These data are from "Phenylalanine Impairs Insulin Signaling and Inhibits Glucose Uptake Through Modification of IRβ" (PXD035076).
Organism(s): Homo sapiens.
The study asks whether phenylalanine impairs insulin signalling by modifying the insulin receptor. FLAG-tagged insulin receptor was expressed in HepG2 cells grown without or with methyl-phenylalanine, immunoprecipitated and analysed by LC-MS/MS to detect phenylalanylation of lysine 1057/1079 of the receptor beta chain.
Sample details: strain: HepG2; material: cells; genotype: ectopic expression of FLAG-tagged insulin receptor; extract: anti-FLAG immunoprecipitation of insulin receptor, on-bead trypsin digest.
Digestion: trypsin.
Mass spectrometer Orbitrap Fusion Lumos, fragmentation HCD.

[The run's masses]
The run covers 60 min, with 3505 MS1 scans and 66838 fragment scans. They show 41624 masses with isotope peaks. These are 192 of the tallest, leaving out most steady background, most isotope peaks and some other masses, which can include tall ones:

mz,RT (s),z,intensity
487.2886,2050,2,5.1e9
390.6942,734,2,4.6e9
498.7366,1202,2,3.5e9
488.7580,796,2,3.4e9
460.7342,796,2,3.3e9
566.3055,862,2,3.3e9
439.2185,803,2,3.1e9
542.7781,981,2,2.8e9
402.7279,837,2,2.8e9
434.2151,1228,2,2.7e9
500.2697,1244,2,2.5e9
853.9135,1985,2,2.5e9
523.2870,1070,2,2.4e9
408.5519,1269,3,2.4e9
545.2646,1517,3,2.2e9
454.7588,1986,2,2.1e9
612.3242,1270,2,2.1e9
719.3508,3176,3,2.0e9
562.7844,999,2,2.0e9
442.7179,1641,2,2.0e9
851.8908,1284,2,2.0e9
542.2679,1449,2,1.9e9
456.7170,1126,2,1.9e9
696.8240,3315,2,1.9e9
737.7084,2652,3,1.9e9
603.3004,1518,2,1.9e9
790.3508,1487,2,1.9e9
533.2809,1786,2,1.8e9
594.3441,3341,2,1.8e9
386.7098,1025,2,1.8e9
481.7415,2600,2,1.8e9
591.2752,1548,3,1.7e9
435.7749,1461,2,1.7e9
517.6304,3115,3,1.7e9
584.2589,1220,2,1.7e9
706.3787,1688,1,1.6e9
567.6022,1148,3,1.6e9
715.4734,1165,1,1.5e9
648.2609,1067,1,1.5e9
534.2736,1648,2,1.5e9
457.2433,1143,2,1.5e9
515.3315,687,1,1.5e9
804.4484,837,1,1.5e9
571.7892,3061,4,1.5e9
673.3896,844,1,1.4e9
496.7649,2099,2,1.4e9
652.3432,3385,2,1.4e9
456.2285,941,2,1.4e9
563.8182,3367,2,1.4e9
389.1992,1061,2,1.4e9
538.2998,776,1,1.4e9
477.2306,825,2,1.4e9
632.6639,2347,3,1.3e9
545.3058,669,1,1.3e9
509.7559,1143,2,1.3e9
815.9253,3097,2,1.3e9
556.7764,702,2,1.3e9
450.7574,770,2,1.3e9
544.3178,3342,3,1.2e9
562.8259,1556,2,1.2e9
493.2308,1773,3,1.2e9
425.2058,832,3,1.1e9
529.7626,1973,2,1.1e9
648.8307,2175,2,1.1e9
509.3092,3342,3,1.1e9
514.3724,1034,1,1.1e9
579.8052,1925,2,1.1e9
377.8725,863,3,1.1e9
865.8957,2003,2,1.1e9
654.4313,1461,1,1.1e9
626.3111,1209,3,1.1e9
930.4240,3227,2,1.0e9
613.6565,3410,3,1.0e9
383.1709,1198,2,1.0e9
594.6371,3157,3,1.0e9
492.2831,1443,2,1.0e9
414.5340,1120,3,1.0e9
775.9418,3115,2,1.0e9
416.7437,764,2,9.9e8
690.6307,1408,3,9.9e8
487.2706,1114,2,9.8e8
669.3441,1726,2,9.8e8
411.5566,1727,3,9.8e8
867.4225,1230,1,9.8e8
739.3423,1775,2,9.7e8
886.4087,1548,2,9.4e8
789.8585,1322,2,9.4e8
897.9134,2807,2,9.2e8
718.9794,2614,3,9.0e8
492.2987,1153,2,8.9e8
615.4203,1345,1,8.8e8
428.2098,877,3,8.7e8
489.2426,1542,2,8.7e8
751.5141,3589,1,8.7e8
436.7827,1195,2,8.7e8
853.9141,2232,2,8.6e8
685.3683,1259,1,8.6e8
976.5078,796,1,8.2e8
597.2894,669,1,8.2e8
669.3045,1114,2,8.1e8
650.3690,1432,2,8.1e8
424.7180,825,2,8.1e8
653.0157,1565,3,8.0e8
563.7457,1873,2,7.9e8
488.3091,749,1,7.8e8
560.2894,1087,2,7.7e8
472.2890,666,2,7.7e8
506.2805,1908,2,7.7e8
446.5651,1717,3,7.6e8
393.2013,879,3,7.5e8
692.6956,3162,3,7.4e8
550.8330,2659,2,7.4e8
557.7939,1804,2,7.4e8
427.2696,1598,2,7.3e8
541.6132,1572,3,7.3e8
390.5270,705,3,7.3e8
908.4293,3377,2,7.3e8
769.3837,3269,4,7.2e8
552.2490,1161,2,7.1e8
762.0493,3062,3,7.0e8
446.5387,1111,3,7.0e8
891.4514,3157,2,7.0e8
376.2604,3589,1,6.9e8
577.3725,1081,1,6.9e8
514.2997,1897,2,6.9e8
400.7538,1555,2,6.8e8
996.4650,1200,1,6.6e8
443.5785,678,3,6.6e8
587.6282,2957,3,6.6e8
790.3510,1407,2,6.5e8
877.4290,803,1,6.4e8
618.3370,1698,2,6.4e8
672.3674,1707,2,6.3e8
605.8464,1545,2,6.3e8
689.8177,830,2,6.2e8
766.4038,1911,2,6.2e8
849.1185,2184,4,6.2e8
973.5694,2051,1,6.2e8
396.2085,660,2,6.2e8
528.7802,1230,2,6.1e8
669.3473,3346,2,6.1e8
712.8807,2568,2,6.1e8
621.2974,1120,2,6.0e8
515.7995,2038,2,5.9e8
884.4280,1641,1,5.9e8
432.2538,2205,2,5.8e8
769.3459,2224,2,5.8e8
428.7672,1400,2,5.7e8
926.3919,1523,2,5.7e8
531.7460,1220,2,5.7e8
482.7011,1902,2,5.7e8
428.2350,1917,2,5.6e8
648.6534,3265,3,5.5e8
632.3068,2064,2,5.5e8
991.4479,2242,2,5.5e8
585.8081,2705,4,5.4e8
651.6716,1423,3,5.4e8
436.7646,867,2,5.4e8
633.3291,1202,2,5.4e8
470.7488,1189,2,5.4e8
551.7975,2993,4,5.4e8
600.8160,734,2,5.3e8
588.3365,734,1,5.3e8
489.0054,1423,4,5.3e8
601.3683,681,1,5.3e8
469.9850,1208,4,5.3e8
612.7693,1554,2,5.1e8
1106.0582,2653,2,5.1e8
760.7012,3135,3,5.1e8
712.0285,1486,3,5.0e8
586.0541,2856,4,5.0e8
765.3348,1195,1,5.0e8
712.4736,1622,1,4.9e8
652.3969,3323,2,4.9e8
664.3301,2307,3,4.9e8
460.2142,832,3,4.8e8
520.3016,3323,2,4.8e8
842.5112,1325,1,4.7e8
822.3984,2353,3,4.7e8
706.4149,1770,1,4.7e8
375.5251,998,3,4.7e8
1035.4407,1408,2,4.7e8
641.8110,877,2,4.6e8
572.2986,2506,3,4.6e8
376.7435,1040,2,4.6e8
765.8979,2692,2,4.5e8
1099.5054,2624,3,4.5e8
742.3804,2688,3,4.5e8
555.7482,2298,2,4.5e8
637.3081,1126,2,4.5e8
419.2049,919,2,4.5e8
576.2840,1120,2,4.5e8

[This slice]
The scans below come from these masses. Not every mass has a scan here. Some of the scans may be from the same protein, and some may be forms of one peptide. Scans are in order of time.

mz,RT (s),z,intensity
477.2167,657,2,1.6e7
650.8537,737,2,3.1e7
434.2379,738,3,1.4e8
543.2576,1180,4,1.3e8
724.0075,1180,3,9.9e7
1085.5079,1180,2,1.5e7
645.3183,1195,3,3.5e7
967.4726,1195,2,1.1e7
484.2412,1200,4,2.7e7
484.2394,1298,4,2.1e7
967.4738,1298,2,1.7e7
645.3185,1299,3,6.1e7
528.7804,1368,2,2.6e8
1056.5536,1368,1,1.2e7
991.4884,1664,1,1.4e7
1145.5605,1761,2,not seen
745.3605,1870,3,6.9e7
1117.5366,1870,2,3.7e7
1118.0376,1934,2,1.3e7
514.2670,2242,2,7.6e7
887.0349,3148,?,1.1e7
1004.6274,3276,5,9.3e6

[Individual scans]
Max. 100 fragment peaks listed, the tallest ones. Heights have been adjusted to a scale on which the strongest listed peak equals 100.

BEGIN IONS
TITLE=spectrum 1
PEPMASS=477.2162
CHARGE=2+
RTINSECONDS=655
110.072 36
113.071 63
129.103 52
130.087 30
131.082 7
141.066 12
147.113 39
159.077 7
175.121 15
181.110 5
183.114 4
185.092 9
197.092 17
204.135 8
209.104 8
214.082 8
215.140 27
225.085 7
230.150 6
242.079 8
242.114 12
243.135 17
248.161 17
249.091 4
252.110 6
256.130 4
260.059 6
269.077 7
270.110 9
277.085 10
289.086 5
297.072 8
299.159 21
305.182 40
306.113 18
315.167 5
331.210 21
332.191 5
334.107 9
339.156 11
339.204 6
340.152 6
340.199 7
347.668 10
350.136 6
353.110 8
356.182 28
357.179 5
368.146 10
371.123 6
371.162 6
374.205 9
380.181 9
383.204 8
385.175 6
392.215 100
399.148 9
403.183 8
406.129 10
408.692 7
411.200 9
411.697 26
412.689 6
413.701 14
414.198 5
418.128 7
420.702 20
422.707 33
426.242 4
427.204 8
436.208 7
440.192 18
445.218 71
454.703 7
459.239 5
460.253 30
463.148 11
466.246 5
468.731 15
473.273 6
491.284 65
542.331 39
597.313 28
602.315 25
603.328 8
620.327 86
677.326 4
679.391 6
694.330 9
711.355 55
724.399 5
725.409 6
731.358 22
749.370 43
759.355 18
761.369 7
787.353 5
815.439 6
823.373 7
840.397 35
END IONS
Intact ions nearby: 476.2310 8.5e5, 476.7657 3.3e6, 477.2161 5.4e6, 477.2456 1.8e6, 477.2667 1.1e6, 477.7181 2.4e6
Match: [Carbamidomethyl]-M[Oxidation]EEVSGTK (0.90)
Identified fragments:
* 147.113 = y1
* 248.161 = y2
* 305.182 = y3
* 392.215 = y4
* 491.284 = y5
* 620.327 = y6
* 749.370 = y7
* 334.107 = b2
* 463.148 = b3
* 129.103 = y1-H2O
* 130.087 = y1-NH3
* 230.150 = y2-H2O
* 374.205 = y4-H2O
* 473.273 = y5-H2O
* 602.315 = y6-H2O
* 731.358 = y7-H2O
* 270.110 = b2-CH4SO
* 306.113 = a2
* 445.218 = precursor-CH4SO 2+

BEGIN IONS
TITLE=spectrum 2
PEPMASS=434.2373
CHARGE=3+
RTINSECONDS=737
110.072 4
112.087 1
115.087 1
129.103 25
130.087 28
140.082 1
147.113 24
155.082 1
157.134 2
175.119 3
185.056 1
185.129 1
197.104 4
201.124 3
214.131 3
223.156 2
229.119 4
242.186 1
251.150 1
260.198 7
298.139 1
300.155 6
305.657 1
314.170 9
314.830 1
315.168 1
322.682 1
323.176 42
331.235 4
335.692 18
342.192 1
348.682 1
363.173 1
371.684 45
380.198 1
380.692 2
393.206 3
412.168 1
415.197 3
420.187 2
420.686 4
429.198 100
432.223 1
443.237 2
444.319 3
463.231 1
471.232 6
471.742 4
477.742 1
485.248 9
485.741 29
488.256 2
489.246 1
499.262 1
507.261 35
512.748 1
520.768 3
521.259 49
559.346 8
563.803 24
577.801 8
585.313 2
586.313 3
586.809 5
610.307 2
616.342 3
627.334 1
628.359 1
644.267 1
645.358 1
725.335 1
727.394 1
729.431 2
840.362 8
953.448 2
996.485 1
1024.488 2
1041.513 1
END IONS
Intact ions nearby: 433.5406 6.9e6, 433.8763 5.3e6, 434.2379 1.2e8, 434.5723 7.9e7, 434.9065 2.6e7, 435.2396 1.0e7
Match: GRQERN[Deamidated]DIALK (0.99)
Identified fragments:
* 147.113 = y1
* 260.198 = y2
* 331.235 = y3
* 444.319 = y4
* 559.346 = y5
* 214.131 = b2
* 342.192 = b3
* 471.232 = b4
* 627.334 = b5
* 314.170 = b5 2+
* 371.684 = b6 2+
* 429.198 = b7 2+
* 485.741 = b8 2+
* 1041.513 = b9
* 521.259 = b9 2+
* 577.801 = b10 2+
* 129.103 = y1-H2O
* 130.087 = y1-NH3
* 242.186 = y2-H2O
* 197.104 = b2-NH3
* 610.307 = b5-NH3
* 305.657 = b5-NH3 2+
* 725.335 = b6-NH3
* 363.173 = b6-NH3 2+
* 840.362 = b7-NH3
* 420.686 = b7-NH3 2+
* 953.448 = b8-NH3
* 1024.488 = b9-NH3
* 512.748 = b9-NH3 2+
* 443.237 = a4
* 157.134 = int. IA-CO
* 185.129 = int. IA
* 201.124 = int. DI-CO
* 229.119 = int. DI
* 300.155 = int. DIA
* 112.087 = immonium R-NH3

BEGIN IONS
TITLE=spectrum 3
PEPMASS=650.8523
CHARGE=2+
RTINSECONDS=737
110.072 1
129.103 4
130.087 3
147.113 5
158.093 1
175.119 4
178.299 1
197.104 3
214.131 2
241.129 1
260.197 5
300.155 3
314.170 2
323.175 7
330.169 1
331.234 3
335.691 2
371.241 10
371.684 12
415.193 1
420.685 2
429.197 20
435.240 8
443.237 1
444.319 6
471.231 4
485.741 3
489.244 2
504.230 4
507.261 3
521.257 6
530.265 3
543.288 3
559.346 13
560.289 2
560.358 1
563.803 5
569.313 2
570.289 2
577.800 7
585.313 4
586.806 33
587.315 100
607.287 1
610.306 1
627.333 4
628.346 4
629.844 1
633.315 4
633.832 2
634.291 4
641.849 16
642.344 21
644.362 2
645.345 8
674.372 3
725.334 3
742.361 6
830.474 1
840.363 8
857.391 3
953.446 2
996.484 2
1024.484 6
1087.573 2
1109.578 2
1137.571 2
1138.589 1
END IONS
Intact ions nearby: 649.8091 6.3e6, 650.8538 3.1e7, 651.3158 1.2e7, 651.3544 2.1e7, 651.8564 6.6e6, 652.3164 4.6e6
Same neutral mass as scan 2, at another charge and at about the same time. Recurring here: scan 2's b8 2+, b9 2+, b10 2+, y1, y2, y3, y4 and y5.
Match: GRQERN[Deamidated]DIALK (0.99)
Identified fragments:
* 147.113 = y1
* 260.197 = y2
* 331.234 = y3
* 444.319 = y4
* 559.346 = y5
* 674.372 = y6
* 830.474 = y7
* 1087.573 = y9
* 214.131 = b2
* 471.231 = b4
* 627.333 = b5
* 314.170 = b5 2+
* 742.361 = b6
* 371.684 = b6 2+
* 857.391 = b7
* 429.197 = b7 2+
* 485.741 = b8 2+
* 521.257 = b9 2+
* 577.800 = b10 2+
* 129.103 = y1-H2O
* 130.087 = y1-NH3
* 197.104 = b2-NH3
* 610.306 = b5-NH3
* 725.334 = b6-NH3
* 840.363 = b7-NH3
* 420.685 = b7-NH3 2+
* 953.446 = b8-NH3
* 1024.484 = b9-NH3
* 1137.571 = b10-NH3
* 443.237 = a4
* 641.849 = precursor-H2O 2+
* 642.344 = precursor-NH3 2+
* 300.155 = int. DIA

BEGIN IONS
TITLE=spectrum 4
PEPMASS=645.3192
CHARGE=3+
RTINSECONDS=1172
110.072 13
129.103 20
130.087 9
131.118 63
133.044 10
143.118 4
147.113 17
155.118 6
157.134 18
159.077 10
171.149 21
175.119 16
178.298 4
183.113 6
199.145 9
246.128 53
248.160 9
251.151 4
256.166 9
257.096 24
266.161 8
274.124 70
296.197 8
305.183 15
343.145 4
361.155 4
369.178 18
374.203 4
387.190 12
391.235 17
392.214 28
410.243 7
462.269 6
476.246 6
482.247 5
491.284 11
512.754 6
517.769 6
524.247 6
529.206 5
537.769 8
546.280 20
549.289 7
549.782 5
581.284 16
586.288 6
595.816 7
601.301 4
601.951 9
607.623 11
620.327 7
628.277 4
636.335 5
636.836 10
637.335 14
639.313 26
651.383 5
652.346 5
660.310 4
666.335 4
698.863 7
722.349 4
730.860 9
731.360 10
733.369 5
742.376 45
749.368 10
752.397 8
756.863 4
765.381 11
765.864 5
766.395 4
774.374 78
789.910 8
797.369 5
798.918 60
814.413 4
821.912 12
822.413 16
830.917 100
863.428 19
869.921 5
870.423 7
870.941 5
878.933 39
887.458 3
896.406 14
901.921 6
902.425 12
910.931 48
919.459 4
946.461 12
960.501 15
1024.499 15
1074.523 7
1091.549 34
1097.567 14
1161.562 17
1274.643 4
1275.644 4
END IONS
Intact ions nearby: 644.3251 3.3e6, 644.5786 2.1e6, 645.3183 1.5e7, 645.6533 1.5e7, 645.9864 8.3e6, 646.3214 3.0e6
Against scan 1, the neutral mass is about 980.52 Da heavier. Shared peaks include that scan's y1, y2, y3, y4, y5, y6 and y7.
Match: LC[Carbamidomethyl]LSE[Carbamidomethyl]IHKM[Oxidation]EEVSGTK (0.85)
Identified fragments:
* 147.113 = y1
* 248.160 = y2
* 305.183 = y3
* 392.214 = y4
* 491.284 = y5
* 620.327 = y6
* 749.368 = y7
* 896.406 = y8
* 1024.499 = y9
* 512.754 = y9 2+
* 1161.562 = y10
* 581.284 = y10 2+
* 1274.643 = y11
* 730.860 = y12 2+
* 774.374 = y13 2+
* 830.917 = y14 2+
* 910.931 = y15 2+
* 607.623 = y15 3+
* 274.124 = b2
* 660.310 = b5
* 129.103 = y1-H2O
* 130.087 = y1-NH3
* 374.203 = y4-H2O
* 731.360 = y7-H2O
* 960.501 = y9-CH4SO
* 1097.567 = y10-CH4SO
* 698.863 = y12-CH4SO 2+
* 722.349 = y12-NH3 2+
* 742.376 = y13-CH4SO 2+
* 765.864 = y13-NH3 2+
* 798.918 = y14-CH4SO 2+
* 821.912 = y14-H2O 2+
* 878.933 = y15-CH4SO 2+
* 901.921 = y15-H2O 2+
* 902.425 = y15-NH3 2+
* 246.128 = a2
* 639.313 = precursor-H2O 3+
* 159.077 = int. GT
* 251.151 = int. IH
* 266.161 = int. HK
* 343.145 = int. C[Carbamidomethyl]LS-H2O
* 361.155 = int. C[Carbamidomethyl]LS
* 369.178 = int. LSE[Carbamidomethyl]-H2O
* 387.190 = int. LSE[Carbamidomethyl]
* 524.247 = int. SE[Carbamidomethyl]IH
* 110.072 = immonium H
* 133.044 = immonium C(cam)
* 822.413 = y14-H2O 2+ isotope
* 1275.644 = y11 isotope

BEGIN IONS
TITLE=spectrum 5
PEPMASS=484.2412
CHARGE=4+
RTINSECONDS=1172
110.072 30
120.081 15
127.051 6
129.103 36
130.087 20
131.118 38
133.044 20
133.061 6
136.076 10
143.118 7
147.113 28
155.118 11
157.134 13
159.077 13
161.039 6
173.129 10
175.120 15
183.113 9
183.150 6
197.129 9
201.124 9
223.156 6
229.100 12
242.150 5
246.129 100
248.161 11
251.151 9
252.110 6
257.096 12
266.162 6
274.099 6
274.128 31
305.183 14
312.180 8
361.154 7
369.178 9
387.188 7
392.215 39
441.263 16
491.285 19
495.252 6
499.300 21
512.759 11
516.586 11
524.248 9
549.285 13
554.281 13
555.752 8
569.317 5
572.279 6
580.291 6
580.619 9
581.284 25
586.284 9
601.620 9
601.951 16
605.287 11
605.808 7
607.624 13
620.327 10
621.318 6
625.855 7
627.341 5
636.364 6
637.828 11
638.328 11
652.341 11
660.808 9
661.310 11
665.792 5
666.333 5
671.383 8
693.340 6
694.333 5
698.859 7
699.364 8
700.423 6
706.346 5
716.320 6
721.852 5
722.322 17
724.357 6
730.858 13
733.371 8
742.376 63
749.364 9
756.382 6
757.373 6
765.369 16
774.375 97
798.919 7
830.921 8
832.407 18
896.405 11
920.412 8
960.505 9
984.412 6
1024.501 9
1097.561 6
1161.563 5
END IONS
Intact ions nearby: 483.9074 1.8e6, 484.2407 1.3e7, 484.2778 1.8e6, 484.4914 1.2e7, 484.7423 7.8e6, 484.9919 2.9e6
Same neutral mass as scan 4, at another charge and at about the same time. The peaks in common include that scan's y9, y9 2+, y10, y10 2+, y12 2+, y13 2+, y14 2+ and y15 3+.
Match: LC[Carbamidomethyl]LSE[Carbamidomethyl]IHKM[Oxidation]EEVSGTK (0.70)
Identified fragments:
* 147.113 = y1
* 248.161 = y2
* 305.183 = y3
* 392.215 = y4
* 491.285 = y5
* 620.327 = y6
* 749.364 = y7
* 896.405 = y8
* 1024.501 = y9
* 512.759 = y9 2+
* 1161.563 = y10
* 581.284 = y10 2+
* 637.828 = y11 2+
* 730.858 = y12 2+
* 774.375 = y13 2+
* 516.586 = y13 3+
* 830.921 = y14 2+
* 554.281 = y14 3+
* 607.624 = y15 3+
* 129.103 = y1-H2O
* 130.087 = y1-NH3
* 832.407 = y8-CH4SO
* 960.505 = y9-CH4SO
* 1097.561 = y10-CH4SO
* 549.285 = y10-CH4SO 2+
* 572.279 = y10-H2O 2+
* 698.859 = y12-CH4SO 2+
* 721.852 = y12-H2O 2+
* 742.376 = y13-CH4SO 2+
* 765.369 = y13-H2O 2+
* 798.919 = y14-CH4SO 2+
* 246.129 = a2
* 159.077 = int. GT
* 173.129 = int. LS-CO
* 183.113 = int. LS-H2O
* 201.124 = int. LS
* 223.156 = int. IH-CO
* 251.151 = int. IH
* 266.162 = int. HK
* 361.154 = int. C[Carbamidomethyl]LS
* 369.178 = int. LSE[Carbamidomethyl]-H2O
* 387.188 = int. LSE[Carbamidomethyl]
* 524.248 = int. SE[Carbamidomethyl]IH
* 110.072 = immonium H
* 133.044 = immonium C(cam)
* 638.328 = y11 2+ isotope
* 699.364 = y12-CH4SO 2+ isotope

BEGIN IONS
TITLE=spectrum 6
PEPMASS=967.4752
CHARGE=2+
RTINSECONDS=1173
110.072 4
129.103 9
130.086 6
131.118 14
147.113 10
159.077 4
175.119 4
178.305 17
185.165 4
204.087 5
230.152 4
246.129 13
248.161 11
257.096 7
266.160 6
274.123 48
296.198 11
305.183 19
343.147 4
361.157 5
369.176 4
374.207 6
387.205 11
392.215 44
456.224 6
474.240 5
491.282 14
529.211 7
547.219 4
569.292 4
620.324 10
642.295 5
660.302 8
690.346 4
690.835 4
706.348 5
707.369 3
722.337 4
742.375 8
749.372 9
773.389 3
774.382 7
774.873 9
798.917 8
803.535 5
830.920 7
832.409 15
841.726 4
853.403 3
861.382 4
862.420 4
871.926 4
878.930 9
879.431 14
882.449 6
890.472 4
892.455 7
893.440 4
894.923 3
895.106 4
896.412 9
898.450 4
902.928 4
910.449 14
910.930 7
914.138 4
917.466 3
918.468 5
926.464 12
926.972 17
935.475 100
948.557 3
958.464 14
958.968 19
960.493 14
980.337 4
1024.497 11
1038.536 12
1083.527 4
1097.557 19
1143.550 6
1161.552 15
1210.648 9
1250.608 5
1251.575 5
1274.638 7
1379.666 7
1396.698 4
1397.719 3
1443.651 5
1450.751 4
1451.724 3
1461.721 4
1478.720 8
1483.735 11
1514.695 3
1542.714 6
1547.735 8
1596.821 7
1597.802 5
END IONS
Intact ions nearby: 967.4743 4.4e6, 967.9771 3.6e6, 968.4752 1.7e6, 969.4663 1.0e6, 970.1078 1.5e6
Same neutral mass as scan 4, at another charge and at about the same time. The peaks in common include that scan's y7, y8, y9, y10, y11, y13 2+, y14 2+ and y15 2+.
Match: LC[Carbamidomethyl]LSE[Carbamidomethyl]IHKM[Oxidation]EEVSGTK (0.90)
Identified fragments:
* 147.113 = y1
* 248.161 = y2
* 305.183 = y3
* 392.215 = y4
* 491.282 = y5
* 620.324 = y6
* 749.372 = y7
* 896.412 = y8
* 1024.497 = y9
* 1161.552 = y10
* 1274.638 = y11
* 1547.735 = y13
* 774.382 = y13 2+
* 830.920 = y14 2+
* 910.930 = y15 2+
* 274.123 = b2
* 387.205 = b3
* 474.240 = b4
* 660.302 = b5
* 773.389 = b6
* 910.449 = b7
* 1038.536 = b8
* 1443.651 = b11
* 722.337 = b11 2+
* 1542.714 = b12
* 129.103 = y1-H2O
* 130.086 = y1-NH3
* 230.152 = y2-H2O
* 374.207 = y4-H2O
* 832.409 = y8-CH4SO
* 1097.557 = y10-CH4SO
* 1143.550 = y10-H2O
* 1210.648 = y11-CH4SO
* 1483.735 = y13-CH4SO
* 742.375 = y13-CH4SO 2+
* 1596.821 = y14-CH4SO
* 798.917 = y14-CH4SO 2+
* 878.930 = y15-CH4SO 2+
* 456.224 = b4-H2O
* 642.295 = b5-H2O
* 1379.666 = b11-CH4SO
* 246.129 = a2
* 882.449 = a7
* 935.475 = precursor-CH4SO 2+
* 958.464 = precursor-H2O 2+
* 958.968 = precursor-NH3 2+
* 159.077 = int. GT
* 266.160 = int. HK
* 343.147 = int. C[Carbamidomethyl]LS-H2O
* 361.157 = int. C[Carbamidomethyl]LS
* 547.219 = int. C[Carbamidomethyl]LSE[Carbamidomethyl]
* 110.072 = immonium H
* 879.431 = y15-CH4SO 2+ isotope

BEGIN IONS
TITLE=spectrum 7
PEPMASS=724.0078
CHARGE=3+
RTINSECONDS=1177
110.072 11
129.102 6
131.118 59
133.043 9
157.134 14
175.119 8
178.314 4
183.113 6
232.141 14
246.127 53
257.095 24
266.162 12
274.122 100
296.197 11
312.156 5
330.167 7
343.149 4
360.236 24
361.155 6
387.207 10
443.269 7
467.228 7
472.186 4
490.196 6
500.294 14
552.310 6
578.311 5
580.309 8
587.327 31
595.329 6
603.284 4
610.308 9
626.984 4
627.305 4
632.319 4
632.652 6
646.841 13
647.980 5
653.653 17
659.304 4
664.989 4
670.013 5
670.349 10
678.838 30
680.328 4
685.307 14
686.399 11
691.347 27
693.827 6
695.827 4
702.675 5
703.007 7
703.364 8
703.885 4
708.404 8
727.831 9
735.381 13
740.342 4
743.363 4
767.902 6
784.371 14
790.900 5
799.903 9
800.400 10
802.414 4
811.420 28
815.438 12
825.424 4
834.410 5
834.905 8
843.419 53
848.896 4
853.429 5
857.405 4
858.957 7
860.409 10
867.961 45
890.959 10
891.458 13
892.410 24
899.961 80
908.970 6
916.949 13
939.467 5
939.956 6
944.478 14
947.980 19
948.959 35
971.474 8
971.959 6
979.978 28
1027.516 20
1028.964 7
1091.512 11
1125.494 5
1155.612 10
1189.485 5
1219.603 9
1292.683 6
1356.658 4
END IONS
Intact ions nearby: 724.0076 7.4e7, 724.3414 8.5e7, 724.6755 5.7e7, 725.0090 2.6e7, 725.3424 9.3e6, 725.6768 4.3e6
Compared with scan 6, this peptide measures about 236.07 Da heavier. Recurring here: scan 6's b2 and b3. Moved by the same mass, divided by the ion's charge: scan 6's y13 2+ to 892.410 (y15 2+ here), y14 2+ to 948.959 (y16 2+ here), y15 2+ to 1028.964 (y17 2+ here).
Match: LC[Carbamidomethyl]LSEIHKM[Oxidation]EEVSGT[Phospho]KGR (0.95)
Identified fragments:
* 175.119 = y1
* 232.141 = y2
* 360.236 = y3
* 685.307 = y6
* 343.149 = y6 2+
* 784.371 = y7
* 1189.485 = y10
* 659.304 = y11 2+
* 727.831 = y12 2+
* 848.896 = y14 2+
* 892.410 = y15 2+
* 948.959 = y16 2+
* 1028.964 = y17 2+
* 274.122 = b2
* 387.207 = b3
* 603.284 = b5
* 853.429 = b7
* 693.827 = b11 2+
* 743.363 = b12 2+
* 443.269 = y4-H3PO4
* 500.294 = y5-H3PO4
* 587.327 = y6-H3PO4
* 686.399 = y7-H3PO4
* 815.438 = y8-H3PO4
* 944.478 = y9-H3PO4
* 1091.512 = y10-H3PO4
* 1125.494 = y10-CH4SO
* 1219.603 = y11-H3PO4
* 610.308 = y11-H3PO4 2+
* 627.305 = y11-CH4SO 2+
* 1356.658 = y12-H3PO4
* 678.838 = y12-H3PO4 2+
* 695.827 = y12-CH4SO 2+
* 735.381 = y13-H3PO4 2+
* 799.903 = y14-H3PO4 2+
* 843.419 = y15-H3PO4 2+
* 860.409 = y15-CH4SO 2+
* 899.961 = y16-H3PO4 2+
* 916.949 = y16-CH4SO 2+
* 939.956 = y16-H2O 2+
* 979.978 = y17-H3PO4 2+
* 246.127 = a2
* 691.347 = precursor-H3PO4 3+
* 702.675 = precursor-CH4SO 3+
* 266.162 = int. HK
* 312.156 = int. LSE-H2O
* 330.167 = int. LSE
* 361.155 = int. C[Carbamidomethyl]LS
* 467.228 = int. SEIH
* 490.196 = int. C[Carbamidomethyl]LSE
* 110.072 = immonium H
* 133.043 = immonium C(cam)
* 703.007 = precursor-CH4SO 3+ isotope
* 800.400 = y14-H3PO4 2+ isotope

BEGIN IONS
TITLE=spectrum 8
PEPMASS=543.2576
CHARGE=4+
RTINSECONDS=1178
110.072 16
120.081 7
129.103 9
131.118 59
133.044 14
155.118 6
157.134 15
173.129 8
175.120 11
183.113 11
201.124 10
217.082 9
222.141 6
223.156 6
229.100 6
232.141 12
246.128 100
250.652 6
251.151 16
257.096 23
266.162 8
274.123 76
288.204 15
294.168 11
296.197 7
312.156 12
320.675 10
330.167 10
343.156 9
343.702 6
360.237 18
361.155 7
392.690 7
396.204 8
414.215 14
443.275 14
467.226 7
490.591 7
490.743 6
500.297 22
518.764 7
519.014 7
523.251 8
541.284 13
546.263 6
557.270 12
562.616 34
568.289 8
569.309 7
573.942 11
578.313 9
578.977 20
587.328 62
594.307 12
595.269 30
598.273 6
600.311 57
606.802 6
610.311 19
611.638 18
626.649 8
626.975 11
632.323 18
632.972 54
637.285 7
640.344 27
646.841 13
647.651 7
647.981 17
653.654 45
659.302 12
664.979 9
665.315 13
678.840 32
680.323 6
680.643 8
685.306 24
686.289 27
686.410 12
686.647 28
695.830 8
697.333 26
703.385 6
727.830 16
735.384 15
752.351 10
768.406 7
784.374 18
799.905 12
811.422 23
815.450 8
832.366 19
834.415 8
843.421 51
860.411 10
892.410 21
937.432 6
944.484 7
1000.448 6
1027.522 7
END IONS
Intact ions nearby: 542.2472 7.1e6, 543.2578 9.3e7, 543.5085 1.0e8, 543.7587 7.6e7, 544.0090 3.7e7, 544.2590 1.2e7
Same neutral mass as scan 7, in a different charge state and at about the same time. The peaks in common include that scan's y2, y3, y6, y6 2+, y7, y11 2+, y12 2+ and y15 2+.
Match: LC[Carbamidomethyl]LSEIHKM[Oxidation]EEVSGT[Phospho]KGR (0.99)
Identified fragments:
* 175.120 = y1
* 232.141 = y2
* 360.237 = y3
* 598.273 = y5
* 685.306 = y6
* 343.156 = y6 2+
* 784.374 = y7
* 392.690 = y7 2+
* 659.302 = y11 2+
* 727.830 = y12 2+
* 523.251 = y13 3+
* 892.410 = y15 2+
* 595.269 = y15 3+
* 632.972 = y16 3+
* 274.123 = b2
* 443.275 = y4-H3PO4
* 222.141 = y4-H3PO4 2+
* 500.297 = y5-H3PO4
* 250.652 = y5-H3PO4 2+
* 587.328 = y6-H3PO4
* 294.168 = y6-H3PO4 2+
* 343.702 = y7-H3PO4 2+
* 944.484 = y9-H3PO4
* 546.263 = y10-H3PO4 2+
* 610.311 = y11-H3PO4 2+
* 678.840 = y12-H3PO4 2+
* 695.830 = y12-CH4SO 2+
* 735.384 = y13-H3PO4 2+
* 799.905 = y14-H3PO4 2+
* 843.421 = y15-H3PO4 2+
* 860.411 = y15-CH4SO 2+
* 246.128 = a2
* 518.764 = precursor-H3PO4 4+
* 173.129 = int. LS-CO
* 183.113 = int. LS-H2O
* 201.124 = int. LS
* 217.082 = int. SE
* 223.156 = int. IH-CO
* 251.151 = int. IH
* 266.162 = int. HK
* 312.156 = int. LSE-H2O
* 330.167 = int. LSE
* 361.155 = int. C[Carbamidomethyl]LS
* 467.226 = int. SEIH
* 110.072 = immonium H
* 133.044 = immonium C(cam)
* 519.014 = precursor-H3PO4 4+ isotope

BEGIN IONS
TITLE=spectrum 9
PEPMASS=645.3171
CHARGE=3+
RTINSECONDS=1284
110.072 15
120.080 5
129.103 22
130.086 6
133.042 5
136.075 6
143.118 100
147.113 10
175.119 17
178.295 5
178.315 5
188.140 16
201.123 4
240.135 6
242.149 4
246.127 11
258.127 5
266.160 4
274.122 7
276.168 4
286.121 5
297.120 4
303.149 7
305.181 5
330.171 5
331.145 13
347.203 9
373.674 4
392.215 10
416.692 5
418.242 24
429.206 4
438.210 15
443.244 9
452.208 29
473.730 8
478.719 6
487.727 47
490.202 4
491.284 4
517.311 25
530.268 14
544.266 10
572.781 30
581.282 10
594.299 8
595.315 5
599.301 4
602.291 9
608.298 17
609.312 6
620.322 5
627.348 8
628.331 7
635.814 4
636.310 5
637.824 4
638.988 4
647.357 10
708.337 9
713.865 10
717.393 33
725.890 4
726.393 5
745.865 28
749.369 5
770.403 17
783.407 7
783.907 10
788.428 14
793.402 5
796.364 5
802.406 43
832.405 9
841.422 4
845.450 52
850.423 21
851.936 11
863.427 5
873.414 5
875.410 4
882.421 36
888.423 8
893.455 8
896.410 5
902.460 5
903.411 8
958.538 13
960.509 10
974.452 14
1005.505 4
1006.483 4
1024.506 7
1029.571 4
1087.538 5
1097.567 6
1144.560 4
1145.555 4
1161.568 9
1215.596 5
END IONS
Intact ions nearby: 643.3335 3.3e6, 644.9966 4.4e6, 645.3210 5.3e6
The same precursor as scan 4, but 2 min later. A modification may sit on another residue here, which would move the fragments between the two sites. Recurring here: that scan's y4, y5, y6, y7, y8, y9, y10 and y10 2+.
Match: [Carbamidomethyl]-LC[Carbamidomethyl]LSEIHKM[Oxidation]EEVSGTK (0.80)
Identified fragments:
* 147.113 = y1
* 305.181 = y3
* 392.215 = y4
* 491.284 = y5
* 620.322 = y6
* 749.369 = y7
* 896.410 = y8
* 1024.506 = y9
* 1161.568 = y10
* 581.282 = y10 2+
* 637.824 = y11 2+
* 745.865 = y13 2+
* 802.406 = y14 2+
* 882.421 = y15 2+
* 331.145 = b2
* 129.103 = y1-H2O
* 130.086 = y1-NH3
* 832.405 = y8-CH4SO
* 960.509 = y9-CH4SO
* 1006.483 = y9-H2O
* 1097.567 = y10-CH4SO
* 713.865 = y13-CH4SO 2+
* 770.403 = y14-CH4SO 2+
* 793.402 = y14-H2O 2+
* 850.423 = y15-CH4SO 2+
* 873.414 = y15-H2O 2+
* 143.118 = a1
* 303.149 = a2
* 490.202 = int. C[Carbamidomethyl]LSE
* 110.072 = immonium H
* 133.042 = immonium C(cam)

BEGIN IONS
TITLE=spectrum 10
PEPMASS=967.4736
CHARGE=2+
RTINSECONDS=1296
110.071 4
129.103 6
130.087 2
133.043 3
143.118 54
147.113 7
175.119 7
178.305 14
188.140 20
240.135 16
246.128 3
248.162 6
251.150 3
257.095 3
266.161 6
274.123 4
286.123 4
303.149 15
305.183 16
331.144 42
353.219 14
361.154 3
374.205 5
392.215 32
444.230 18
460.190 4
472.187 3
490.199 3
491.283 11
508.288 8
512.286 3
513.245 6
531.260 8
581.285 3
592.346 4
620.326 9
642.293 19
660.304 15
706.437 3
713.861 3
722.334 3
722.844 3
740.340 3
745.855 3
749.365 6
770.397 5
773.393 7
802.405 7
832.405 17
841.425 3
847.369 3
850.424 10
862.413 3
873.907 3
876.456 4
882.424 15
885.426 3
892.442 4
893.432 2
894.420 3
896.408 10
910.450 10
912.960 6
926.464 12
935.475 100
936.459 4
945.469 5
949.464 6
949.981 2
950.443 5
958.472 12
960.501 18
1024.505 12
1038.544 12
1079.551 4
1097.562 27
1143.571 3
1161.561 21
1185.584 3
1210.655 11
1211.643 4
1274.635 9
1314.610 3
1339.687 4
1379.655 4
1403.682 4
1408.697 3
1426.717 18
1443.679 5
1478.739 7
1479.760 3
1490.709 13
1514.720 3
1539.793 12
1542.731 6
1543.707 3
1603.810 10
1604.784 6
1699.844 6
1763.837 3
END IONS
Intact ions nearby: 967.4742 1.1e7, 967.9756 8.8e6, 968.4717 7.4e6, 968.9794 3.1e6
Same neutral mass as scan 4, at another charge, but 2 min later. A modification may sit on another residue here, which would move the fragments between the two sites. The peaks in common include scan 4's y5, y6, y7, y8, y9, y10, y10 2+ and y11.
Match: [Carbamidomethyl]-LC[Carbamidomethyl]LSEIHKM[Oxidation]EEVSGTK (0.85)
Identified fragments:
* 147.113 = y1
* 248.162 = y2
* 305.183 = y3
* 392.215 = y4
* 491.283 = y5
* 620.326 = y6
* 749.365 = y7
* 896.408 = y8
* 1024.505 = y9
* 1161.561 = y10
* 581.285 = y10 2+
* 1274.635 = y11
* 1403.682 = y12
* 1490.709 = y13
* 745.855 = y13 2+
* 1603.810 = y14
* 802.405 = y14 2+
* 1763.837 = y15
* 882.424 = y15 2+
* 331.144 = b2
* 444.230 = b3
* 531.260 = b4
* 660.304 = b5
* 773.393 = b6
* 910.450 = b7
* 1038.544 = b8
* 1185.584 = b9
* 1314.610 = b10
* 1443.679 = b11
* 722.334 = b11 2+
* 1542.731 = b12
* 894.420 = b15 2+
* 129.103 = y1-H2O
* 130.087 = y1-NH3
* 374.205 = y4-H2O
* 832.405 = y8-CH4SO
* 960.501 = y9-CH4SO
* 1097.562 = y10-CH4SO
* 1339.687 = y12-CH4SO
* 1426.717 = y13-CH4SO
* 713.861 = y13-CH4SO 2+
* 1699.844 = y15-CH4SO
* 850.424 = y15-CH4SO 2+
* 873.907 = y15-NH3 2+
* 513.245 = b4-H2O
* 642.293 = b5-H2O
* 892.442 = b7-H2O
* 1478.739 = b12-CH4SO
* 885.426 = b15-H2O 2+
* 143.118 = a1
* 303.149 = a2
* 935.475 = precursor-CH4SO 2+
* 958.472 = precursor-H2O 2+
* 246.128 = int. C[Carbamidomethyl]L-CO
* 251.150 = int. IH
* 266.161 = int. HK
* 274.123 = int. C[Carbamidomethyl]L
* 361.154 = int. C[Carbamidomethyl]LS
* 490.199 = int. C[Carbamidomethyl]LSE
* 508.288 = int. EIHK
* 110.071 = immonium H
* 133.043 = immonium C(cam)

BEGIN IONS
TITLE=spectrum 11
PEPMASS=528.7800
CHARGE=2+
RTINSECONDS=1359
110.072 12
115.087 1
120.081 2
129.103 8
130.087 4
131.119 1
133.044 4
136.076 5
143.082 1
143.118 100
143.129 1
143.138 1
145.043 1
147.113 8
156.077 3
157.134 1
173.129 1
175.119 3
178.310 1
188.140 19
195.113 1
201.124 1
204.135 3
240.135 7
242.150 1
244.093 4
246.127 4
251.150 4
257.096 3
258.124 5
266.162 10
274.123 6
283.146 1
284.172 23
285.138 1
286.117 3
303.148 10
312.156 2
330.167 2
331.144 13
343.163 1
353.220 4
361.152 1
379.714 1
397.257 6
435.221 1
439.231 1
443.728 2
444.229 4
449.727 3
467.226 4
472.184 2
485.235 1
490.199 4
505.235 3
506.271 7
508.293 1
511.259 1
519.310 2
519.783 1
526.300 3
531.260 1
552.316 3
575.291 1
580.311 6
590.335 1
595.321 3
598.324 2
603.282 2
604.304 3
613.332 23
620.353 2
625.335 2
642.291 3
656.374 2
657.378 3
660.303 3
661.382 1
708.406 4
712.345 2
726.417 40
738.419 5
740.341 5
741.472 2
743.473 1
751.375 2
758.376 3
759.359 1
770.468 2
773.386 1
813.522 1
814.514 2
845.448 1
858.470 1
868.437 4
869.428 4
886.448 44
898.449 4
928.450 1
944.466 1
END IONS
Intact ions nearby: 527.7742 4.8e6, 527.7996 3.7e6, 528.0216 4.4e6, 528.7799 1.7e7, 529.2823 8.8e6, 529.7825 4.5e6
Compared with scan 10, the neutral mass is about 877.39 Da lighter. The peaks in common include that scan's b2, b3, b4, b5, b6 and y1. Moved by the same mass: that scan's y10 to 284.172 (y2 here), y11 to 397.257 (y3 here), y12 to 526.300 (y4 here), y13 to 613.332 (y5 here), y14 to 726.417 (y6 here).
Match: [Carbamidomethyl]-LC[Carbamidomethyl]LSEIHK (0.85)
Identified fragments:
* 147.113 = y1
* 284.172 = y2
* 397.257 = y3
* 526.300 = y4
* 613.332 = y5
* 726.417 = y6
* 886.448 = y7
* 443.728 = y7 2+
* 331.144 = b2
* 444.229 = b3
* 531.260 = b4
* 660.303 = b5
* 773.386 = b6
* 129.103 = y1-H2O
* 130.087 = y1-NH3
* 266.162 = y2-H2O
* 508.293 = y4-H2O
* 595.321 = y5-H2O
* 708.406 = y6-H2O
* 868.437 = y7-H2O
* 869.428 = y7-NH3
* 642.291 = b5-H2O
* 143.118 = a1
* 303.148 = a2
* 173.129 = int. LS-CO
* 201.124 = int. LS
* 246.127 = int. C[Carbamidomethyl]L-CO
* 251.150 = int. IH
* 274.123 = int. C[Carbamidomethyl]L
* 312.156 = int. LSE-H2O
* 330.167 = int. LSE
* 361.152 = int. C[Carbamidomethyl]LS
* 467.226 = int. SEIH
* 490.199 = int. C[Carbamidomethyl]LSE
* 110.072 = immonium H
* 133.044 = immonium C(cam)

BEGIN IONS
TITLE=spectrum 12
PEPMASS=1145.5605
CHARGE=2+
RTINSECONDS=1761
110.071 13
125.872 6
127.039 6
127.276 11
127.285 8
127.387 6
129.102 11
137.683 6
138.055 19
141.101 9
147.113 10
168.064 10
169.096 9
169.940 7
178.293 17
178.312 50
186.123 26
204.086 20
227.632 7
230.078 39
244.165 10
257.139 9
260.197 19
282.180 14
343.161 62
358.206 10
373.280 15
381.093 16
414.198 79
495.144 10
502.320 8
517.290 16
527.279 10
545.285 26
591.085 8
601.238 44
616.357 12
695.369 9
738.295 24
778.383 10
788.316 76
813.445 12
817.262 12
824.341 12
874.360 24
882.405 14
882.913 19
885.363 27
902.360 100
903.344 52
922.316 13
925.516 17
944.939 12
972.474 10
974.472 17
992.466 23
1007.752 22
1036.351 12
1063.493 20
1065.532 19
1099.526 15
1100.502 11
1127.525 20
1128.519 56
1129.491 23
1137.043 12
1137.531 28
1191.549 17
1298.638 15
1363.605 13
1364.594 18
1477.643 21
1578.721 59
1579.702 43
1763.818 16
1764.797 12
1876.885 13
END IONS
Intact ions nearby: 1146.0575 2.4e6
Match: NDIALK[Carbamidomethyl]TNGDQASC[Carbamidomethyl]ENELLK (0.90)
Identified fragments:
* 147.113 = y1
* 260.197 = y2
* 373.280 = y3
* 502.320 = y4
* 616.357 = y5
* 992.466 = y8
* 1063.493 = y9
* 1191.549 = y10
* 1363.605 = y12
* 1477.643 = y13
* 1578.721 = y14
* 1763.818 = y15
* 882.405 = y15 2+
* 1876.885 = y16
* 974.472 = y17 2+
* 230.078 = b2
* 343.161 = b3
* 414.198 = b4
* 527.279 = b5
* 813.445 = b7
* 1099.526 = b10
* 1298.638 = b12
* 129.102 = y1-H2O
* 695.369 = b6-NH3
* 1137.043 = precursor-NH3 2+
* 882.913 = y15 2+ isotope

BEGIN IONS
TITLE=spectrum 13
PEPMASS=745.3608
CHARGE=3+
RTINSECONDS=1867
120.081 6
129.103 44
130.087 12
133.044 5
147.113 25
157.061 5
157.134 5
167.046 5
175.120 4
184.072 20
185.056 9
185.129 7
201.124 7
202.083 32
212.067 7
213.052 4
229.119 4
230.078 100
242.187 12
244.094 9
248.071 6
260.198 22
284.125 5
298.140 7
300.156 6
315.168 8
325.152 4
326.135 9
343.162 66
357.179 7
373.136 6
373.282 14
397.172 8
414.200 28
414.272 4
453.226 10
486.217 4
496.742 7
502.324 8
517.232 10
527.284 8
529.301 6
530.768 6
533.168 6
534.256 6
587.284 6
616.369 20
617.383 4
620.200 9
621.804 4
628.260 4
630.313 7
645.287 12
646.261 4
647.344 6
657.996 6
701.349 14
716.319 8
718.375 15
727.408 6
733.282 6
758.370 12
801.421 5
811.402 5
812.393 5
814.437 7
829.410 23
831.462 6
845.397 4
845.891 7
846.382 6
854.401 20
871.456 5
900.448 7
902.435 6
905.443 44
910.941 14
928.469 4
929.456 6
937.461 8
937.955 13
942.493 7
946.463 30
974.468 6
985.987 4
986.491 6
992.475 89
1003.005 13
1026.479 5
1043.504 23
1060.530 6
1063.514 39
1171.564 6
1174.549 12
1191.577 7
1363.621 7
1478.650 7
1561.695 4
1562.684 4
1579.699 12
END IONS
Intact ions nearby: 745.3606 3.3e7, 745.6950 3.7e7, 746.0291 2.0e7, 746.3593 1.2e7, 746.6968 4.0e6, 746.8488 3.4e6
Compared with scan 12, the neutral mass is about 56.05 Da lighter. The peaks in common include that scan's y1, y2, y3, y4, y5, y8, y9 and y12. Moved by the same mass, divided by the ion's charge: that scan's b10 to 1043.504, y15 2+ to 854.401, y17 2+ to 946.463.
Match: NDIALKTN[Deamidated]GDQASC[Carbamidomethyl]ENELLK (0.99)
Identified fragments:
* 147.113 = y1
* 260.198 = y2
* 373.282 = y3
* 502.324 = y4
* 616.369 = y5
* 905.443 = y7
* 453.226 = y7 2+
* 992.475 = y8
* 496.742 = y8 2+
* 1063.514 = y9
* 1191.577 = y10
* 1363.621 = y12
* 1478.650 = y13
* 1579.699 = y14
* 854.401 = y15 2+
* 910.941 = y16 2+
* 946.463 = y17 2+
* 1003.005 = y18 2+
* 230.078 = b2
* 343.162 = b3
* 414.200 = b4
* 527.284 = b5
* 871.456 = b8
* 928.469 = b9
* 1043.504 = b10
* 1171.564 = b11
* 621.804 = b12 2+
* 129.103 = y1-H2O
* 130.087 = y1-NH3
* 242.187 = y2-H2O
* 727.408 = y6-H2O
* 974.468 = y8-H2O
* 1174.549 = y10-NH3
* 587.284 = y10-H2O 2+
* 645.287 = y11-NH3 2+
* 1561.695 = y14-H2O
* 1562.684 = y14-NH3
* 845.397 = y15-H2O 2+
* 845.891 = y15-NH3 2+
* 902.435 = y16-NH3 2+
* 937.461 = y17-H2O 2+
* 937.955 = y17-NH3 2+
* 212.067 = b2-H2O
* 213.052 = b2-NH3
* 325.152 = b3-H2O
* 326.135 = b3-NH3
* 397.172 = b4-NH3
* 1026.479 = b10-NH3
* 202.083 = a2
* 315.168 = a3
* 157.134 = int. IA-CO
* 185.129 = int. IA
* 201.124 = int. DI-CO
* 229.119 = int. DI
* 244.094 = int. DQ
* 248.071 = int. SC[Carbamidomethyl]
* 300.156 = int. DIA
* 357.179 = int. NEL
* 373.136 = int. ENE
* 414.272 = int. ALKT
* 533.168 = int. C[Carbamidomethyl]ENE
* 133.044 = immonium C(cam)

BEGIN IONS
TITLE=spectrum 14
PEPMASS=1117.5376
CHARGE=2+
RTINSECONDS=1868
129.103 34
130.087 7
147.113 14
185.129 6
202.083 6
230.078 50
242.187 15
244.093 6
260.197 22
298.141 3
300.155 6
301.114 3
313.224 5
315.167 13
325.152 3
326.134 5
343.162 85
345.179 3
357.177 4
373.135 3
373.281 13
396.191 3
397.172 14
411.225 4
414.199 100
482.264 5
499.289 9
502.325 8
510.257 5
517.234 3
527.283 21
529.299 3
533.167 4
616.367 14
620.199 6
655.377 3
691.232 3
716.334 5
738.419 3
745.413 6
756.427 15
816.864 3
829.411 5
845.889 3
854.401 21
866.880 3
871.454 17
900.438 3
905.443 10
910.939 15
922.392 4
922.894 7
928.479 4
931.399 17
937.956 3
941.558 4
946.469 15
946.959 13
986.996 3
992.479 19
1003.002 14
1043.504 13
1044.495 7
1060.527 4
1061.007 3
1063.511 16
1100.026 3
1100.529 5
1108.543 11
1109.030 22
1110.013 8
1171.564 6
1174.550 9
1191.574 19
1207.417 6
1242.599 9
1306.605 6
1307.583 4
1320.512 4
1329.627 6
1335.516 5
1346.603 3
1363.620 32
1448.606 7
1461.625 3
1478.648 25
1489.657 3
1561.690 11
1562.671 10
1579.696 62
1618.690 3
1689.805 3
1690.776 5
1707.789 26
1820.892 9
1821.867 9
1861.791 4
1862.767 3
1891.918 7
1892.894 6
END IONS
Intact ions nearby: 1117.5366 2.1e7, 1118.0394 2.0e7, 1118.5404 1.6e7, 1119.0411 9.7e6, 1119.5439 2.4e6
Same neutral mass as scan 13, in a different charge state and at about the same time. Recurring here: scan 13's y10, y12, y13, y14, y15 2+, y16 2+, y17 2+ and y18 2+.
Match: NDIALKTN[Deamidated]GDQASC[Carbamidomethyl]ENELLK (0.99)
Identified fragments:
* 147.113 = y1
* 260.197 = y2
* 373.281 = y3
* 502.325 = y4
* 616.367 = y5
* 745.413 = y6
* 905.443 = y7
* 992.479 = y8
* 1063.511 = y9
* 1191.574 = y10
* 1306.605 = y11
* 1363.620 = y12
* 1478.648 = y13
* 1579.696 = y14
* 1707.789 = y15
* 854.401 = y15 2+
* 1820.892 = y16
* 910.939 = y16 2+
* 1891.918 = y17
* 946.469 = y17 2+
* 1003.002 = y18 2+
* 1060.527 = y19 2+
* 230.078 = b2
* 343.162 = b3
* 414.199 = b4
* 527.283 = b5
* 655.377 = b6
* 756.427 = b7
* 871.454 = b8
* 928.479 = b9
* 1043.504 = b10
* 1171.564 = b11
* 1242.599 = b12
* 1329.627 = b13
* 1489.657 = b14
* 1618.690 = b15
* 866.880 = b16 2+
* 1861.791 = b17
* 931.399 = b17 2+
* 1044.495 = b19 2+
* 129.103 = y1-H2O
* 130.087 = y1-NH3
* 242.187 = y2-H2O
* 1174.550 = y10-NH3
* 1346.603 = y12-NH3
* 1461.625 = y13-NH3
* 1561.690 = y14-H2O
* 1562.671 = y14-NH3
* 1690.776 = y15-NH3
* 845.889 = y15-NH3 2+
* 937.956 = y17-NH3 2+
* 325.152 = b3-H2O
* 326.134 = b3-NH3
* 396.191 = b4-H2O
* 397.172 = b4-NH3
* 510.257 = b5-NH3
* 738.419 = b7-H2O
* 922.392 = b17-H2O 2+
* 922.894 = b17-NH3 2+
* 202.083 = a2
* 315.167 = a3
* 499.289 = a5
* 1108.543 = precursor-H2O 2+
* 1109.030 = precursor-NH3 2+
* 185.129 = int. IA
* 244.093 = int. DQ
* 300.155 = int. DIA
* 301.114 = int. GDQ
* 313.224 = int. ALK
* 345.179 = int. KTN[Deamidated]
* 357.177 = int. NEL
* 373.135 = int. ENE
* 533.167 = int. C[Carbamidomethyl]ENE

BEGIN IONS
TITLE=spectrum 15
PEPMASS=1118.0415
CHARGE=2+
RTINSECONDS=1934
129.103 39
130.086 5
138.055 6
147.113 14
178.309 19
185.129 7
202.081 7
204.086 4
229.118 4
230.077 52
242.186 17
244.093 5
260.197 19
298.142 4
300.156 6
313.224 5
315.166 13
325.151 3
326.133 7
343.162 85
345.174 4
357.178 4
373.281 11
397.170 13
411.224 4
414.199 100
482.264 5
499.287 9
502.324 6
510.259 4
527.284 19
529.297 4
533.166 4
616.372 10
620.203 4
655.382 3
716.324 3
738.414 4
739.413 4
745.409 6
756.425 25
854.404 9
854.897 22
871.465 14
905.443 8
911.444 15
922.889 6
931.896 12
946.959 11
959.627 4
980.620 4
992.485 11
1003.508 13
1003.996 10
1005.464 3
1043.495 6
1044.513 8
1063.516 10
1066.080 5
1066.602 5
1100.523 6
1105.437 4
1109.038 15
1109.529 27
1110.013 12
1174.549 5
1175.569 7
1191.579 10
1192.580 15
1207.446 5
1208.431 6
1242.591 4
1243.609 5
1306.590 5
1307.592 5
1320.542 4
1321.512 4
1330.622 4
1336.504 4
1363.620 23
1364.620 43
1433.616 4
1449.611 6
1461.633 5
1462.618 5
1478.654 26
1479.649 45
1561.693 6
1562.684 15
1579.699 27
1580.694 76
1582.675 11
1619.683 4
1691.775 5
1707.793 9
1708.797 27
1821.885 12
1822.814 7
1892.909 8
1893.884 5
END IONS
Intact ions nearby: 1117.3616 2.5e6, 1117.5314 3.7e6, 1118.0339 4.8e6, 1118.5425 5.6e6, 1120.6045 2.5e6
Match: NDIALKTN[Deamidated]GDQASC[Carbamidomethyl]ENELLK with an M+1 precursor (0.90)
Identified fragments:
* 147.113 = y1
* 260.197 = y2
* 373.281 = y3
* 502.324 = y4
* 616.372 = y5
* 745.409 = y6
* 905.443 = y7
* 992.485 = y8
* 1063.516 = y9
* 1191.579 = y10
* 1306.590 = y11
* 1363.620 = y12
* 1478.654 = y13
* 1579.699 = y14
* 1707.793 = y15
* 854.404 = y15 2+
* 230.077 = b2
* 343.162 = b3
* 414.199 = b4
* 527.284 = b5
* 655.382 = b6
* 756.425 = b7
* 871.465 = b8
* 1043.495 = b10
* 1242.591 = b12
* 129.103 = y1-H2O
* 130.086 = y1-NH3
* 242.186 = y2-H2O
* 1174.549 = y10-NH3
* 1461.633 = y13-NH3
* 1561.693 = y14-H2O
* 1562.684 = y14-NH3
* 325.151 = b3-H2O
* 326.133 = b3-NH3
* 397.170 = b4-NH3
* 510.259 = b5-NH3
* 738.414 = b7-H2O
* 911.444 = b9-NH3
* 922.889 = b17-NH3 2+
* 202.081 = a2
* 315.166 = a3
* 499.287 = a5
* 1109.038 = precursor-NH3 2+
* 185.129 = int. IA
* 229.118 = int. DI
* 244.093 = int. DQ
* 300.156 = int. DIA
* 313.224 = int. ALK
* 357.178 = int. NEL
* 533.166 = int. C[Carbamidomethyl]ENE
* 739.413 = b7-H2O isotope
* 1192.580 = y10 isotope
* 1307.592 = y11 isotope
* 1364.620 = y12 isotope
* 1479.649 = y13 isotope
* 1580.694 = y14 isotope
* 1708.797 = y15 isotope

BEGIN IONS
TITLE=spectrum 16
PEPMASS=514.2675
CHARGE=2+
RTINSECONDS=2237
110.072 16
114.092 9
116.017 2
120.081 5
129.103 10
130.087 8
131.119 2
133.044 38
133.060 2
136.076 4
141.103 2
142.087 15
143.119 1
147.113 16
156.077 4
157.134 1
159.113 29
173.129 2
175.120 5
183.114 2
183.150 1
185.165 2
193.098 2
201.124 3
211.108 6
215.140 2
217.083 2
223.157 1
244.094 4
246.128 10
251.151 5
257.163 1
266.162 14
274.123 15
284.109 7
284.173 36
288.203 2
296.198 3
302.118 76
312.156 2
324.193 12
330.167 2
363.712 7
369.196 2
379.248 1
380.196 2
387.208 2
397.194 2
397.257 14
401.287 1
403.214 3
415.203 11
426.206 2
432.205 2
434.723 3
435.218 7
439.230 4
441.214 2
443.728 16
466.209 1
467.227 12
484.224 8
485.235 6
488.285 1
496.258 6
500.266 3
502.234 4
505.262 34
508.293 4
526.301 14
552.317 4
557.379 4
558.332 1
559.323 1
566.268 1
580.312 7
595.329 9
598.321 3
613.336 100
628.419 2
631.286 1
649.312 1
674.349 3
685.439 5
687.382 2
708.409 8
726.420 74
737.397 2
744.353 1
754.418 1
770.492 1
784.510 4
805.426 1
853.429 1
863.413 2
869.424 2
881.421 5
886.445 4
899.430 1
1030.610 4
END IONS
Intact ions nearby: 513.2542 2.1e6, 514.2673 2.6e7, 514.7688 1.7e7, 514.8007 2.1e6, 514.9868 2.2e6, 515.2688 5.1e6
Relative to scan 11, the neutral mass is about 29.02 Da lighter. Recurring here: that scan's y1, y2, y3, y4, y5, y6, y7 and y7 2+. Moved by the same mass: scan 11's b2 to 302.118, b3 to 415.203, b4 to 502.234.
Match: [Formyl]-LC[Carbamidomethyl]LSEIHK (0.85)
Identified fragments:
* 147.113 = y1
* 284.173 = y2
* 397.257 = y3
* 526.301 = y4
* 613.336 = y5
* 726.420 = y6
* 363.712 = y6 2+
* 886.445 = y7
* 443.728 = y7 2+
* 142.087 = b1
* 302.118 = b2
* 415.203 = b3
* 502.234 = b4
* 881.421 = b7
* 441.214 = b7 2+
* 129.103 = y1-H2O
* 130.087 = y1-NH3
* 266.162 = y2-H2O
* 379.248 = y3-H2O
* 508.293 = y4-H2O
* 708.409 = y6-H2O
* 869.424 = y7-NH3
* 434.723 = y7-H2O 2+
* 435.218 = y7-NH3 2+
* 284.109 = b2-H2O
* 397.194 = b3-H2O
* 484.224 = b4-H2O
* 863.413 = b7-H2O
* 432.205 = b7-H2O 2+
* 114.092 = a1
* 274.123 = a2
* 387.208 = a3
* 853.429 = a7
* 505.262 = precursor-H2O 2+
* 173.129 = int. LS-CO
* 183.114 = int. LS-H2O
* 201.124 = int. LS
* 217.083 = int. SE
* 223.157 = int. IH-CO
* 251.151 = int. IH
* 312.156 = int. LSE-H2O
* 330.167 = int. LSE
* 380.196 = int. EIH
* 467.227 = int. SEIH
* 110.072 = immonium H
* 133.044 = immonium C(cam)

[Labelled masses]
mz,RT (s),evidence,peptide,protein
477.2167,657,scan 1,[Carbamidomethyl]-M[Oxidation]EEVSGTK,INSR
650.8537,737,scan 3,GRQERN[Deamidated]DIALK,INSR
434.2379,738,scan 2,GRQERN[Deamidated]DIALK,INSR
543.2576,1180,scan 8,LC[Carbamidomethyl]LSEIHKM[Oxidation]EEVSGT[Phospho]KGR,INSR
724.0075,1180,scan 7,LC[Carbamidomethyl]LSEIHKM[Oxidation]EEVSGT[Phospho]KGR,INSR
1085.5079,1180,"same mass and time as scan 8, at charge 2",LC[Carbamidomethyl]LSEIHKM[Oxidation]EEVSGT[Phospho]KGR,INSR
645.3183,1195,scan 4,LC[Carbamidomethyl]LSE[Carbamidomethyl]IHKM[Oxidation]EEVSGTK,INSR
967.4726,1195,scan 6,LC[Carbamidomethyl]LSE[Carbamidomethyl]IHKM[Oxidation]EEVSGTK,INSR
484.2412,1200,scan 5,LC[Carbamidomethyl]LSE[Carbamidomethyl]IHKM[Oxidation]EEVSGTK (uncertain),"INSR, if the peptide is right"
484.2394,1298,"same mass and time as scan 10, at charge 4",[Carbamidomethyl]-LC[Carbamidomethyl]LSEIHKM[Oxidation]EEVSGTK,INSR
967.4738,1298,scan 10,[Carbamidomethyl]-LC[Carbamidomethyl]LSEIHKM[Oxidation]EEVSGTK,INSR
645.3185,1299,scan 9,[Carbamidomethyl]-LC[Carbamidomethyl]LSEIHKM[Oxidation]EEVSGTK (uncertain),"INSR, if the peptide is right"
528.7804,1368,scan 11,[Carbamidomethyl]-LC[Carbamidomethyl]LSEIHK,INSR
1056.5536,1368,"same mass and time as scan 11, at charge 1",[Carbamidomethyl]-LC[Carbamidomethyl]LSEIHK,INSR
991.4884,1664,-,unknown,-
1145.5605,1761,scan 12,NDIALK[Carbamidomethyl]TNGDQASC[Carbamidomethyl]ENELLK,INSR
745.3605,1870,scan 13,NDIALKTN[Deamidated]GDQASC[Carbamidomethyl]ENELLK,INSR
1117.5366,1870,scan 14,NDIALKTN[Deamidated]GDQASC[Carbamidomethyl]ENELLK,INSR
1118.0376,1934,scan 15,NDIALKTN[Deamidated]GDQASC[Carbamidomethyl]ENELLK with an M+1 precursor,INSR
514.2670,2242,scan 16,[Formyl]-LC[Carbamidomethyl]LSEIHK,INSR
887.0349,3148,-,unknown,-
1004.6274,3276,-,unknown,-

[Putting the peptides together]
- Scans 1, 2, 3, 4, 6, 7, 8, 10, 11, 12, 13, 14, 15 and 16: 6 peptides of Insulin receptor (INSR, P06213). These scans cover residues 461-501 of its 1382 residues. Scans 5 and 9 may belong here too.